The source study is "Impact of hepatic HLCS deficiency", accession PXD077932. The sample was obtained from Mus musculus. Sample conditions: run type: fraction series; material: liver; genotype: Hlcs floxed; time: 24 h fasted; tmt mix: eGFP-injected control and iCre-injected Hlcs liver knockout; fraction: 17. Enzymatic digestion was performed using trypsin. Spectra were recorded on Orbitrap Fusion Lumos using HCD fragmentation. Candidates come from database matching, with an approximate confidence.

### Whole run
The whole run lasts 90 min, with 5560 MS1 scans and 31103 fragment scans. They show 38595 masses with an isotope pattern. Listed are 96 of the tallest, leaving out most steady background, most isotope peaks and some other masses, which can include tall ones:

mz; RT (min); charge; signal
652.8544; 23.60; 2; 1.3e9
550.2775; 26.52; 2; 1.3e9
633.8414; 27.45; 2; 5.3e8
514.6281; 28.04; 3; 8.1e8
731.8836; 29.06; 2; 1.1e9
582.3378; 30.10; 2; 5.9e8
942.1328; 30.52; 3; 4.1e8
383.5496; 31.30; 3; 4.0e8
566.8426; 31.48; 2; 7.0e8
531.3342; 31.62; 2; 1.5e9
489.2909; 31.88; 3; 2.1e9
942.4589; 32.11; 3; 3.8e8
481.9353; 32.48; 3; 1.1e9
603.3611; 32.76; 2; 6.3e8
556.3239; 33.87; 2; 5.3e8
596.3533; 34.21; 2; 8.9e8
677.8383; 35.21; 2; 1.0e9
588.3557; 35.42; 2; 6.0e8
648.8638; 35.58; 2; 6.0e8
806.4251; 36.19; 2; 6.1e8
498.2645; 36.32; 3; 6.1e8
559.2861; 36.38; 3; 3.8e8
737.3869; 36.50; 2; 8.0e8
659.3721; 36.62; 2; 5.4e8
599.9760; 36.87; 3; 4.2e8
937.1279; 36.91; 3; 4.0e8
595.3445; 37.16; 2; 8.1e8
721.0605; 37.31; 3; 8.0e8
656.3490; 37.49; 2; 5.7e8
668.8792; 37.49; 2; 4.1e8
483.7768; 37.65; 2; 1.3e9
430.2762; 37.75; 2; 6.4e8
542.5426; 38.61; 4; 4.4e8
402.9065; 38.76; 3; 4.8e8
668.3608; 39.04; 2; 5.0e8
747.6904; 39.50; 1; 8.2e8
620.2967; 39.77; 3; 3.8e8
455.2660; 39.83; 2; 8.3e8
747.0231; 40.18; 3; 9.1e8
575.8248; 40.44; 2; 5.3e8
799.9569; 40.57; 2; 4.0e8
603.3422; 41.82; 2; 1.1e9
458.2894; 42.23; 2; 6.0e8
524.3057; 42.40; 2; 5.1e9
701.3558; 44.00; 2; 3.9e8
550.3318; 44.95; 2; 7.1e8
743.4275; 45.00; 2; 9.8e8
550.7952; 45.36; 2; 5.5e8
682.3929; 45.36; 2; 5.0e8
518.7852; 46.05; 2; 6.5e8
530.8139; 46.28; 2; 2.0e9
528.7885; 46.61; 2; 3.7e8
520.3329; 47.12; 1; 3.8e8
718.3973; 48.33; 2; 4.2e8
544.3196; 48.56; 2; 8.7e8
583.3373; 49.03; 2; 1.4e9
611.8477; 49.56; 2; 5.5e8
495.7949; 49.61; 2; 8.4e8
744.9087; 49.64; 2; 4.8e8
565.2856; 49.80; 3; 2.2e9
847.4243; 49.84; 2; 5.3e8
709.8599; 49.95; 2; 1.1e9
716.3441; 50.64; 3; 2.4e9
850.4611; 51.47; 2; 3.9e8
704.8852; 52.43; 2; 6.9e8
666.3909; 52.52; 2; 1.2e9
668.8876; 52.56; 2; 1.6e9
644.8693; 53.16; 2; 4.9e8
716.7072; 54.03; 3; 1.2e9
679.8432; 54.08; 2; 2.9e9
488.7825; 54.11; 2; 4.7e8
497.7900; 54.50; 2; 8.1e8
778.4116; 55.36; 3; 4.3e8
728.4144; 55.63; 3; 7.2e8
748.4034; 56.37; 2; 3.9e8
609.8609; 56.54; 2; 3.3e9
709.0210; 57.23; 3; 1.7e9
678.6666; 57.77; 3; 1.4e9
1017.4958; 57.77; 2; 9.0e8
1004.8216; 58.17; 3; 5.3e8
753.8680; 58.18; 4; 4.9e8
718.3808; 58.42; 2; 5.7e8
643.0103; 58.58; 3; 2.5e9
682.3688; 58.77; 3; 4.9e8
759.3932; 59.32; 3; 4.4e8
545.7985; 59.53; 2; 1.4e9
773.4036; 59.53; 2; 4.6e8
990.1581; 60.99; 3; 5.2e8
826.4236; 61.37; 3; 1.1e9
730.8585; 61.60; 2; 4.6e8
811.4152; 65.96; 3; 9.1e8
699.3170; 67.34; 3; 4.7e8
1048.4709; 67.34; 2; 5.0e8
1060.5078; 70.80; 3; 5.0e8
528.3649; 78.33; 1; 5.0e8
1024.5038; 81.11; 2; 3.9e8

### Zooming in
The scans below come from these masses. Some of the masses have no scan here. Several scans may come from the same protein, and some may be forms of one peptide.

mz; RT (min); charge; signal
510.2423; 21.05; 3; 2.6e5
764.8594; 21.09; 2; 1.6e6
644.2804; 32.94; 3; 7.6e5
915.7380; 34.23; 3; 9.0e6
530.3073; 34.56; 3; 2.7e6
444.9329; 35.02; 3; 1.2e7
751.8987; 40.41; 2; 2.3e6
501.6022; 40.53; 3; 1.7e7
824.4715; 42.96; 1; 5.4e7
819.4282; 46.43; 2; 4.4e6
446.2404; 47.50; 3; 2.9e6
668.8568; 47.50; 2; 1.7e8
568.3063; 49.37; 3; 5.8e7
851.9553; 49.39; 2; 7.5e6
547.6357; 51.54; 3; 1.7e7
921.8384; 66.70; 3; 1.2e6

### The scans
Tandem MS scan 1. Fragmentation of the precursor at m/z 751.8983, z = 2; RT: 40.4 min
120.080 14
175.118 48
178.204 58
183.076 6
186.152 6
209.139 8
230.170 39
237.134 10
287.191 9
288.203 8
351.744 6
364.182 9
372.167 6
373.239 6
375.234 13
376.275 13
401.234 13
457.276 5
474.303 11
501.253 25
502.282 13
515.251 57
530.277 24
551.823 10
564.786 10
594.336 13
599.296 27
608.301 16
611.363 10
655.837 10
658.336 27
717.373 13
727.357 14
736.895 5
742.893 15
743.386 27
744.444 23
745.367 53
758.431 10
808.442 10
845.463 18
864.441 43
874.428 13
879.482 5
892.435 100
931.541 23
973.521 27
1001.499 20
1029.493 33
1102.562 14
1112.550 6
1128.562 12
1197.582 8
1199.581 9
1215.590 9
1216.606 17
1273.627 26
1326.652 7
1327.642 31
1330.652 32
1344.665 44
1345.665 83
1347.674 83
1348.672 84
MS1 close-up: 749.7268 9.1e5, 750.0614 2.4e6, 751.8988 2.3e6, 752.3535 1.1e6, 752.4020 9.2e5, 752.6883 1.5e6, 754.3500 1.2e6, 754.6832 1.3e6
Peptide: (tmt)-GNEQSFHVSLR
Confidence: 99%
Assigned peaks: imm. F (120.08); y(1) (175.12); int HV-28 (209.14); cleaved tag (230.17); int HV (237.13); b(1) (287.19); y(2) (288.20); int SFH (372.17); a(2) (373.24); y(3) (375.23); b(2) (401.23); y(4)-17 (457.28); y(4) (474.30); a(3) (502.28); b(7)^2+ (515.25); b(3) (530.28); b(8)^2+ (564.79); y(5)-17 (594.34); b(9)-18^2+ (599.30); b(9)^2+ (608.30); y(5) (611.36); b(10)-18^2+ (655.84); b(4) (658.34); a(5) (717.37); b(5)-18 (727.36); parent-18^2+ (742.89); parent-17^2+ (743.39); b(5) (745.37); y(6) (758.43); y(7) (845.46); a(6) (864.44); b(6)-18 (874.43); b(6) (892.44); y(8) (973.52); a(7) (1001.50); b(7) (1029.49); y(9) (1102.56); b(8) (1128.56); b(9)-18 (1197.58); y(10)-17 (1199.58); b(9) (1215.59); y(10) (1216.61)

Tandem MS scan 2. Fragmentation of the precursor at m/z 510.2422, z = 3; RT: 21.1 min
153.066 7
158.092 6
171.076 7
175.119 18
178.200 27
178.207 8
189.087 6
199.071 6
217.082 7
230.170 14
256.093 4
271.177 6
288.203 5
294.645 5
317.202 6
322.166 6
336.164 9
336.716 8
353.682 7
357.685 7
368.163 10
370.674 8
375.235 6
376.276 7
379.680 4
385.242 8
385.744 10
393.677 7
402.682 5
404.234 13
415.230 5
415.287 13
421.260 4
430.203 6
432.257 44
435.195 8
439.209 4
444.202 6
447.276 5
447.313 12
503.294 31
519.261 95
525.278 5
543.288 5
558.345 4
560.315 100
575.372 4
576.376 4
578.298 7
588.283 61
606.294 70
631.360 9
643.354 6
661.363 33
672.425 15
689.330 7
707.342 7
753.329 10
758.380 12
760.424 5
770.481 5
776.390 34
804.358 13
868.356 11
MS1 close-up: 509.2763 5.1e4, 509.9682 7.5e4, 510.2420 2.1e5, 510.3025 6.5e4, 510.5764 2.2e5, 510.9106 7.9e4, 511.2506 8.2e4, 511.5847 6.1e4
Peptide: (tmt)-SSDSM(ox)DTGAGSIR
Confidence: 99%
Assigned peaks: y(1)-17 (158.09); y(1) (175.12); int DT-28 (189.09); int DT-18 (199.07); int DT (217.08); cleaved tag (230.17); y(2)-17 (271.18); y(2) (288.20); b(1) (317.20); y(3) (375.24); b(2) (404.23); y(4)-17 (415.23); y(4) (432.26); y(5) (503.29); b(3) (519.26); y(6)-17 (543.29); y(6) (560.32); a(4) (578.30); b(4)-18 (588.28); b(4) (606.29); y(7)-18 (643.35); y(7) (661.36); b(5)-64 (689.33); b(5) (753.33); y(8)-18 (758.38); y(8) (776.39); b(6)-64 (804.36); b(6) (868.36)

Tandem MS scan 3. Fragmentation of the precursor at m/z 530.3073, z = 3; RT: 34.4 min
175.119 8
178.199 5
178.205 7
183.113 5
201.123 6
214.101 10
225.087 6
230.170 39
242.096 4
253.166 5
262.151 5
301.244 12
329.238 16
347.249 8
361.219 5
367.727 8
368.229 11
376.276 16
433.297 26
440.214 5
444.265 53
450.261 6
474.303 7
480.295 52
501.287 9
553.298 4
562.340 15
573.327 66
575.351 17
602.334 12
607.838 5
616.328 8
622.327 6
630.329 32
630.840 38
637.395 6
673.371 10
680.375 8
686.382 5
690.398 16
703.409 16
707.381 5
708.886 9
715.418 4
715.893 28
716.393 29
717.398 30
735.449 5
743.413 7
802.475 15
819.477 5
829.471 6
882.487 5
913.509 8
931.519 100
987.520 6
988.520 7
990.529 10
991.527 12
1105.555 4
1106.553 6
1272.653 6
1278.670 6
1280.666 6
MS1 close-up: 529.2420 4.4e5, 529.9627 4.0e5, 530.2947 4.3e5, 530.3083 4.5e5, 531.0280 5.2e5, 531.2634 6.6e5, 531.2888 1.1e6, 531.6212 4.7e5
Peptide: (tmt)-VN(deam)GELRQEGK(tmt)
Confidence: 99%
Assigned peaks: cleaved tag (230.17); a(1) (301.24); b(1) (329.24); y(1) (376.28); y(2) (433.30); b(2) (444.27); b(6)^2+ (450.26); y(6)^2+ (480.30); b(3) (501.29); y(3) (562.34); y(8)^2+ (573.33); a(4) (602.33); y(9)-17^2+ (622.33); b(4) (630.33); y(9)^2+ (630.84); y(4)-17 (673.37); y(4) (690.40); a(5) (715.42); b(5) (743.41); y(5)-17 (829.47); b(6)-17 (882.49)

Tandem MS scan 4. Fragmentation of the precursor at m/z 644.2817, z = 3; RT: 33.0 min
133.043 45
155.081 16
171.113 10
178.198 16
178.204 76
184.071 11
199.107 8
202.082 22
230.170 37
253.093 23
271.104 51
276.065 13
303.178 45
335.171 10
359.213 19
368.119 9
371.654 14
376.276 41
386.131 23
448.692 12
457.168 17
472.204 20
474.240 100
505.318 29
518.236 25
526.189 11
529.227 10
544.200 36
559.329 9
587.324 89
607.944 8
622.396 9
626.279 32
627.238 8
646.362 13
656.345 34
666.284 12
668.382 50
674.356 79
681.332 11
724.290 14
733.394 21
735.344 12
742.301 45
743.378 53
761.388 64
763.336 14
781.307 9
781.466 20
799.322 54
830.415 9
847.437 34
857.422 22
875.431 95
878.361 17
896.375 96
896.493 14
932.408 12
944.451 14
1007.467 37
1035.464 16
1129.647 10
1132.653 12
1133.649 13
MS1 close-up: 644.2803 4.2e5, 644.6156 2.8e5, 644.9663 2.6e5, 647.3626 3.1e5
Peptide: (tmt)-EDLSSNC(cam)PGPTSADHD
Confidence: 99%
Assigned peaks: imm. C(cam) (133.04); int PG (155.08); int PT-28 (171.11); int SN-18 (184.07); int PT (199.11); int SN (202.08); cleaved tag (230.17); y(2)-18 (253.09); y(2) (271.10); b(1) (359.21); y(3)-18 (368.12); y(7)^2+ (371.65); y(3) (386.13); y(9)^2+ (448.69); y(4) (457.17); int PTSAD (472.20); b(2) (474.24); y(5)-18 (526.19); y(5) (544.20); a(3) (559.33); b(3) (587.32); y(6)-18 (627.24); a(4) (646.36); b(4)-18 (656.35); b(4) (674.36); y(7)-18 (724.29); a(5) (733.39); y(7) (742.30); b(5)-18 (743.38); b(5) (761.39); y(8)-18 (781.31); y(8) (799.32); a(6) (847.44); b(6)-18 (857.42); b(6) (875.43); y(9)-18 (878.36); y(9) (896.38); a(7) (1007.47); b(7) (1035.46)

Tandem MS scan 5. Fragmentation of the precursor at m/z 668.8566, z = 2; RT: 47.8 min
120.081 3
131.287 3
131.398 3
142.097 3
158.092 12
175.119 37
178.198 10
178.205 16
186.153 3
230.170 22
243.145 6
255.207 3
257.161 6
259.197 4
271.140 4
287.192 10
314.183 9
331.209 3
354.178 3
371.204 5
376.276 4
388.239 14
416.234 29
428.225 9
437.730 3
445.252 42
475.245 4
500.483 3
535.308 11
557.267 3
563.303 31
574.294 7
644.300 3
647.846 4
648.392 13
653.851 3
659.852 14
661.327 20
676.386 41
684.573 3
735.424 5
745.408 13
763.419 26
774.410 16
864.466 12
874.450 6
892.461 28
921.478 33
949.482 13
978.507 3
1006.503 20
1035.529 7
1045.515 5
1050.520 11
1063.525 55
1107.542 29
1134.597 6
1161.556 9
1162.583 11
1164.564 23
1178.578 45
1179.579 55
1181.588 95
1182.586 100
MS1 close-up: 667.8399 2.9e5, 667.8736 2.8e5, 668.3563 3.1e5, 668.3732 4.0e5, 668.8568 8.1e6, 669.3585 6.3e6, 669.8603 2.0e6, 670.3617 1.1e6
Peptide: (tmt)-GEFLSEGGGVR
Confidence: 99%
Assigned peaks: imm. F (120.08); y(1)-17 (158.09); y(1) (175.12); cleaved tag (230.17); y(2)-17 (257.16); a(1) (259.20); int GGGV (271.14); b(1) (287.19); y(3)-17 (314.18); y(3) (331.21); y(4)-17 (371.20); a(2) (388.24); b(2) (416.23); y(5)-17 (428.23); y(5) (445.25); a(3) (535.31); y(6)-17 (557.27); b(3) (563.30); y(6) (574.29); y(7)-17 (644.30); a(4) (648.39); parent-18^2+ (659.85); y(7) (661.33); b(4) (676.39); a(5) (735.42); b(5)-18 (745.41); b(5) (763.42); y(8) (774.41); a(6) (864.47); b(6)-18 (874.45); b(6) (892.46); y(9) (921.48); b(7) (949.48); a(8) (978.51); b(8) (1006.50); a(9) (1035.53); b(9)-18 (1045.52); y(10) (1050.52); b(9) (1063.53)

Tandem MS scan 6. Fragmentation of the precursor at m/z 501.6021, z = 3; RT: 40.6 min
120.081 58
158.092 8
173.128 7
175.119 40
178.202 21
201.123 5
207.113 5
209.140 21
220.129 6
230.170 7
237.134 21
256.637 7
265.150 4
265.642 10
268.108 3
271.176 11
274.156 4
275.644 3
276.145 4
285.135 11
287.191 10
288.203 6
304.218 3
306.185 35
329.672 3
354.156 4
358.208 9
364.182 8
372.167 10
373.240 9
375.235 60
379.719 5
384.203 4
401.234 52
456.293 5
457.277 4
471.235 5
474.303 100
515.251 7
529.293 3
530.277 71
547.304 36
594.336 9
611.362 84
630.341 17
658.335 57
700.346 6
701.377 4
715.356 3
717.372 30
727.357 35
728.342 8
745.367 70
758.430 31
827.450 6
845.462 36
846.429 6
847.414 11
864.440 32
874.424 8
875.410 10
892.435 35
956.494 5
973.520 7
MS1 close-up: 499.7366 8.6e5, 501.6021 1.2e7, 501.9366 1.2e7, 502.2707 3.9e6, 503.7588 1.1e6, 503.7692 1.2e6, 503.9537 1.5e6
Same neutral mass as scan 1, at another charge and at about the same time. The peaks in common include scan 1's y(1), y(2), y(3), y(4), y(5), y(6), y(7) and y(8).
Peptide: (tmt)-GNEQSFHVSLR
Confidence: 99%
Assigned peaks: imm. F (120.08); y(1)-17 (158.09); int SL-28 (173.13); y(1) (175.12); int SL (201.12); int HV-28 (209.14); cleaved tag (230.17); int HV (237.13); y(2)-17 (271.18); int FH (285.14); b(1) (287.19); y(2) (288.20); y(5)^2+ (306.19); int SFH-18 (354.16); y(3)-17 (358.21); int SFH (372.17); a(2) (373.24); y(3) (375.24); y(6)^2+ (379.72); int FHV (384.20); b(2) (401.23); y(4)-18 (456.29); y(4)-17 (457.28); int SFHV (471.24); y(4) (474.30); b(7)^2+ (515.25); b(3) (530.28); y(5)-17 (594.34); y(5) (611.36); a(4) (630.34); b(4) (658.34); a(5) (717.37); b(5)-18 (727.36); b(5)-17 (728.34); b(5) (745.37); y(6) (758.43); y(7)-18 (827.45); y(7) (845.46); a(6) (864.44); b(6)-18 (874.42); b(6)-17 (875.41); b(6) (892.44); y(8)-17 (956.49); y(8) (973.52)

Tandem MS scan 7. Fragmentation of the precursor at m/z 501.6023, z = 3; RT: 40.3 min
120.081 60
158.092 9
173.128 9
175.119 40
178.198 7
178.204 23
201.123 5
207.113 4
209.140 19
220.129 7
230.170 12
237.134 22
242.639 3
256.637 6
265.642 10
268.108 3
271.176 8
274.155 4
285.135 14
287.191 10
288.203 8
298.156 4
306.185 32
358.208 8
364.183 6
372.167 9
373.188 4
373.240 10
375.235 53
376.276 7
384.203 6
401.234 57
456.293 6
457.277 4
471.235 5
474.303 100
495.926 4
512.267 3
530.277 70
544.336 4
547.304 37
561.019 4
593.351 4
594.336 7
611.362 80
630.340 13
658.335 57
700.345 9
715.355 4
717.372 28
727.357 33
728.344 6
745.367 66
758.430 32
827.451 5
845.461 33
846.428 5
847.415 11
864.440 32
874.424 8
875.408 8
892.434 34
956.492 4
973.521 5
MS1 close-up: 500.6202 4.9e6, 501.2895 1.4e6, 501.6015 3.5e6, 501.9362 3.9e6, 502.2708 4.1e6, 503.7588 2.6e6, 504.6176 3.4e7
The same precursor as scan 6 and at about the same time. Shared peaks include that scan's y(2), y(3), y(4), y(5), y(5)^2+, y(6), y(7) and y(8).
Peptide: (tmt)-GNEQSFHVSLR
Confidence: 99%
Assigned peaks: imm. F (120.08); y(1)-17 (158.09); int SL-28 (173.13); y(1) (175.12); int SL (201.12); int HV-28 (209.14); cleaved tag (230.17); int HV (237.13); y(2)-17 (271.18); int FH (285.14); b(1) (287.19); y(2) (288.20); y(5)^2+ (306.19); y(3)-17 (358.21); int SFH (372.17); a(2) (373.24); y(3) (375.24); int FHV (384.20); b(2) (401.23); y(4)-18 (456.29); y(4)-17 (457.28); int SFHV (471.24); y(4) (474.30); parent-17^3+ (495.93); b(3)-18 (512.27); b(3) (530.28); y(5)-18 (593.35); y(5)-17 (594.34); y(5) (611.36); a(4) (630.34); b(4) (658.34); a(5) (717.37); b(5)-18 (727.36); b(5)-17 (728.34); b(5) (745.37); y(6) (758.43); y(7)-18 (827.45); y(7) (845.46); a(6) (864.44); b(6)-18 (874.42); b(6)-17 (875.41); b(6) (892.43); y(8)-17 (956.49); y(8) (973.52)

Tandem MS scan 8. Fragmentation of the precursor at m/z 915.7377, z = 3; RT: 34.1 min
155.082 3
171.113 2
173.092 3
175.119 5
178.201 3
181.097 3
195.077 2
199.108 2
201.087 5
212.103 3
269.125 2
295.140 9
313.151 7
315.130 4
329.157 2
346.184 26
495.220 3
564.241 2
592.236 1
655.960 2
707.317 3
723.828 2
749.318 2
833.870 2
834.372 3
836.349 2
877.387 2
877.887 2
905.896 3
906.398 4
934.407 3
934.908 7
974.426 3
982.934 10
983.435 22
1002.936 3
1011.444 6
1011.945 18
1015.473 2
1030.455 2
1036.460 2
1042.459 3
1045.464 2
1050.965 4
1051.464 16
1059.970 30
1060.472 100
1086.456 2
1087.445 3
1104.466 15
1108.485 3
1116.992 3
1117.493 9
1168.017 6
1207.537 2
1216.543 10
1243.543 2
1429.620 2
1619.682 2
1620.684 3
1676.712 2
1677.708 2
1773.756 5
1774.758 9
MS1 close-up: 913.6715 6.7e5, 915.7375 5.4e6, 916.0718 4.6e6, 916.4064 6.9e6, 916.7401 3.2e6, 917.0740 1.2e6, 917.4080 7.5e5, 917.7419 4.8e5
Peptide: AENPTNPGPGGSGYWRPGNSGSGSDGNR
Confidence: 99%
Assigned peaks: a(2) (173.09); y(1) (175.12); b(2) (201.09); int GPG (212.10); int NPG (269.13); int NPT-18 (295.14); int NPT (313.15); b(3) (315.13); y(3)-17 (329.16); y(3) (346.18); b(5)-18 (495.22); y(14)^2+ (723.83); y(8) (749.32); y(16)^2+ (833.87); y(16)^2+ isotope (834.37); y(9) (836.35); y(17)^2+ (877.39); y(17)^2+ isotope (877.89); y(18)^2+ (905.90); y(18)^2+ isotope (906.40); y(19)^2+ (934.41); y(19)^2+ isotope (934.91); b(11)-18 (974.43); y(20)^2+ (982.93); y(20)^2+ isotope (983.44); y(21)-17^2+ (1002.94); y(21)^2+ (1011.44); y(22)-18^2+ (1050.97); y(22)-17^2+ (1051.46); y(22)^2+ (1059.97); y(12)-18 (1086.46); y(12)-17 (1087.45); y(12) (1104.47); y(23)-17^2+ (1108.49); y(23)^2+ (1116.99); y(25)-17^2+ (1207.54); y(13)-17 (1243.54); y(14)-17 (1429.62)

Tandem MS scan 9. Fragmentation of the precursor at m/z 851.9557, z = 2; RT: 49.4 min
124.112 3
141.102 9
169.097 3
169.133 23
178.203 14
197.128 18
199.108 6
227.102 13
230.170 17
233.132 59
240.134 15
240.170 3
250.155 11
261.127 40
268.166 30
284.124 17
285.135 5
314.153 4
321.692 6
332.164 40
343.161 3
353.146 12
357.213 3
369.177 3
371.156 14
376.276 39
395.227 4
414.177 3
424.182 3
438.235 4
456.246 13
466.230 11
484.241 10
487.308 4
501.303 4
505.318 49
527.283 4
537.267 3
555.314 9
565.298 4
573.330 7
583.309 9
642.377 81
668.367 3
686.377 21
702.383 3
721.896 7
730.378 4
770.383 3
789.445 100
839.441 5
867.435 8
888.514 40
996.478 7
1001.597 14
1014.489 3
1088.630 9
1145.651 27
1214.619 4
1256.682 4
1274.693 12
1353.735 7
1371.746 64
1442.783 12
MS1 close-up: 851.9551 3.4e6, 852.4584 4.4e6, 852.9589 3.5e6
Peptide: M(ox)IAPEGSLVFHEK(tmt)
Confidence: 99%
Assigned peaks: int AP-28 (141.10); int AP (169.10); b(2)-64 (197.13); int PE-28 (199.11); int PE (227.10); cleaved tag (230.17); a(2) (233.13); b(2) (261.13); b(3)-64 (268.17); int PEG (284.12); int FH (285.14); b(3)-18 (314.15); b(3) (332.16); int GSLV (357.21); int PEGS (371.16); y(1) (376.28); int FHE (414.18); int PEGSL (484.24); y(2)-18 (487.31); y(6)^2+ (501.30); y(2) (505.32); y(8)^2+ (573.33); int PEGSLV (583.31); y(3) (642.38); y(10)^2+ (686.38); y(11)^2+ (721.90); y(4) (789.45); y(5) (888.51); y(6) (1001.60); y(7) (1088.63); y(8) (1145.65); y(9)-18 (1256.68); y(9) (1274.69); y(10)-18 (1353.74); y(10) (1371.75); y(11) (1442.78)

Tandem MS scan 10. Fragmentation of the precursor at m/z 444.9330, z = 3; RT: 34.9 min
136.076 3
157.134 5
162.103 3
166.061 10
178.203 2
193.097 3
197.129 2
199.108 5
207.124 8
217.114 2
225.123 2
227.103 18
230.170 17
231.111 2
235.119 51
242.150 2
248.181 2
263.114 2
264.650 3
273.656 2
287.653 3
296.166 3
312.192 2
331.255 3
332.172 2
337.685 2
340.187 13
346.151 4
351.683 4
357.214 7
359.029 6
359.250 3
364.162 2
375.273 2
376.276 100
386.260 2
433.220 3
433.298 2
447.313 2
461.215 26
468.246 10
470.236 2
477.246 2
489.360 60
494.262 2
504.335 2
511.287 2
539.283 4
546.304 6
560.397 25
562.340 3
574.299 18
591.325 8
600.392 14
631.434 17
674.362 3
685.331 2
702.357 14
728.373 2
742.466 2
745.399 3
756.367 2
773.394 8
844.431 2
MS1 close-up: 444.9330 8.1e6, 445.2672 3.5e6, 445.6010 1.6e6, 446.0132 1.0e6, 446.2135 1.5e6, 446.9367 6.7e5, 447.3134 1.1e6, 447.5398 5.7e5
Peptide: unidentified

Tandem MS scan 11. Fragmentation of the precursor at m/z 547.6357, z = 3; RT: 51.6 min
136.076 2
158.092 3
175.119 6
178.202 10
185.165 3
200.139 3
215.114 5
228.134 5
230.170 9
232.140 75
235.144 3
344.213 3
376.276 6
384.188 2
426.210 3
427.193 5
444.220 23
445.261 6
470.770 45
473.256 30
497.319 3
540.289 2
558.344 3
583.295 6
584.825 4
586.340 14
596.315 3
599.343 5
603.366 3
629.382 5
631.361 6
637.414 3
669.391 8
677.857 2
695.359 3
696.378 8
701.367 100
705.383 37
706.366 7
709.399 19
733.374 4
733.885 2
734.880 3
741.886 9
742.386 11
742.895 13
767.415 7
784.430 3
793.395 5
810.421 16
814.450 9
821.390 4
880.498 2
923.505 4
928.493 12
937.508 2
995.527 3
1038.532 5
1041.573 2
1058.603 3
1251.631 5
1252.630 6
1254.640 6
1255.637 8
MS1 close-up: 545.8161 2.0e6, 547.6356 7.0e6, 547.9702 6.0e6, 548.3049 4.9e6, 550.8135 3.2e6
Peptide: (tmt)-GGELDINLRPDGR
Confidence: 99%
Assigned peaks: y(1)-17 (158.09); y(1) (175.12); int IN-28 (200.14); y(2)-17 (215.11); int IN (228.13); cleaved tag (230.17); y(2) (232.14); b(2) (344.21); y(4)-18 (426.21); y(4)-17 (427.19); y(4) (444.22); a(3) (445.26); y(8)^2+ (470.77); b(3) (473.26); int INLR (497.32); a(4) (558.34); y(5)-17 (583.30); y(10)^2+ (584.83); b(4) (586.34); b(9)^2+ (599.34); y(12)^2+ (677.86); y(6)-17 (696.38); b(5) (701.37); b(11)^2+ (705.38); y(7)-17 (810.42); b(6) (814.45); y(8)-17 (923.51); b(7) (928.49); y(9)-17 (1038.53); b(8) (1041.57)

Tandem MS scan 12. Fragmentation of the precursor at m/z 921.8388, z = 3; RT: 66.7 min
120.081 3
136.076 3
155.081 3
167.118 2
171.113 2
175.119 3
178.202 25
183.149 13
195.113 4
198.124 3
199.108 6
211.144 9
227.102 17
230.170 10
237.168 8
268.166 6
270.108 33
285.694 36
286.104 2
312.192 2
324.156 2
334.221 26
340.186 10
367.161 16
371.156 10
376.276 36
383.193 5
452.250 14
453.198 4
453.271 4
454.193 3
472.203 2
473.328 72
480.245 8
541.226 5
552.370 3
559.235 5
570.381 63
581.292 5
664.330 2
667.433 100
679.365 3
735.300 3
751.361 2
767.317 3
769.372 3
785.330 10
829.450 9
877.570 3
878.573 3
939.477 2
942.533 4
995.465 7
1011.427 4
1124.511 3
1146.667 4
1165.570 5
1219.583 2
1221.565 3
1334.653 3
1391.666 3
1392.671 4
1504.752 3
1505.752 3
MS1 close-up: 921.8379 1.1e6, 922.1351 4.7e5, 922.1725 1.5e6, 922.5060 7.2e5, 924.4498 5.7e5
Peptide: GIPLPTGDTSPEPELLPGDPLPPPK(tmt)
Confidence: 99%
Assigned peaks: int PG (155.08); int PP-28 (167.12); b(2) (171.11); int IP-28 (183.15); int PP (195.11); int PT (199.11); int IP (211.14); int PE (227.10); cleaved tag (230.17); y(2)^2+ (237.17); b(3) (268.17); int PGD (270.11); y(3)^2+ (285.69); int LPT (312.19); int PEP (324.16); y(4)^2+ (334.22); int PEL (340.19); int PGDP (367.16); int PTGD (371.16); y(1) (376.28); int LPGD (383.19); int PEPE (453.20); int PELL (453.27); int PTGDT (472.20); y(2) (473.33); int PGDPL (480.25); y(3)-18 (552.37); int PTGDTS (559.24); y(3) (570.38); int PLPTGD (581.29); y(4) (667.43); int PEPELL (679.37); y(6) (877.57); y(6) isotope (878.57); b(10) (939.48); y(9) (1146.67); b(12) (1165.57); b(14) (1391.67); b(14) isotope (1392.67); b(15) (1504.75); b(15) isotope (1505.75)

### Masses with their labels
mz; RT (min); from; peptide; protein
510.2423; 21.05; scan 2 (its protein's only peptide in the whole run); (tmt)-SSDSM(ox)DTGAGSIR; Atp5if1 (rests on one peptide)
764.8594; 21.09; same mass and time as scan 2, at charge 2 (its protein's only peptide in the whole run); (tmt)-SSDSM(ox)DTGAGSIR; Atp5if1 (rests on one peptide)
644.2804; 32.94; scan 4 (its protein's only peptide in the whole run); (tmt)-EDLSSNC(cam)PGPTSADHD; Gpatch11 (rests on one peptide)
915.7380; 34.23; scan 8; AENPTNPGPGGSGYWRPGNSGSGSDGNR; Fga
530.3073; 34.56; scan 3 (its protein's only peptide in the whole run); (tmt)-VN(deam)GELRQEGK(tmt); Fahd1 (rests on one peptide)
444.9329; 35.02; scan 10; not assigned; -
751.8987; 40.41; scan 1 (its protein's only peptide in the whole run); (tmt)-GNEQSFHVSLR; H2-Q10 (rests on one peptide)
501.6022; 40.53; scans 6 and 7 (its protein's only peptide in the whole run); (tmt)-GNEQSFHVSLR; H2-Q10 (rests on one peptide)
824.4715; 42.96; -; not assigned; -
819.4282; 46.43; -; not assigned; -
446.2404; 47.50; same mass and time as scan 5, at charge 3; (tmt)-GEFLSEGGGVR; Fga
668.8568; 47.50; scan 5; (tmt)-GEFLSEGGGVR; Fga
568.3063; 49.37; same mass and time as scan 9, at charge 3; M(ox)IAPEGSLVFHEK(tmt); Pitpnb
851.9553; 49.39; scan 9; M(ox)IAPEGSLVFHEK(tmt); Pitpnb
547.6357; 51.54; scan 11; (tmt)-GGELDINLRPDGR; Pbld2
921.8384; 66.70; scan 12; GIPLPTGDTSPEPELLPGDPLPPPK(tmt); Eif3g

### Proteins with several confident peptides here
- Scans 5 and 8: 2 peptides of Fibrinogen alpha chain (Fga, E9PV24). These scans cover residues 26-36 and 296-323 of its 789 residues.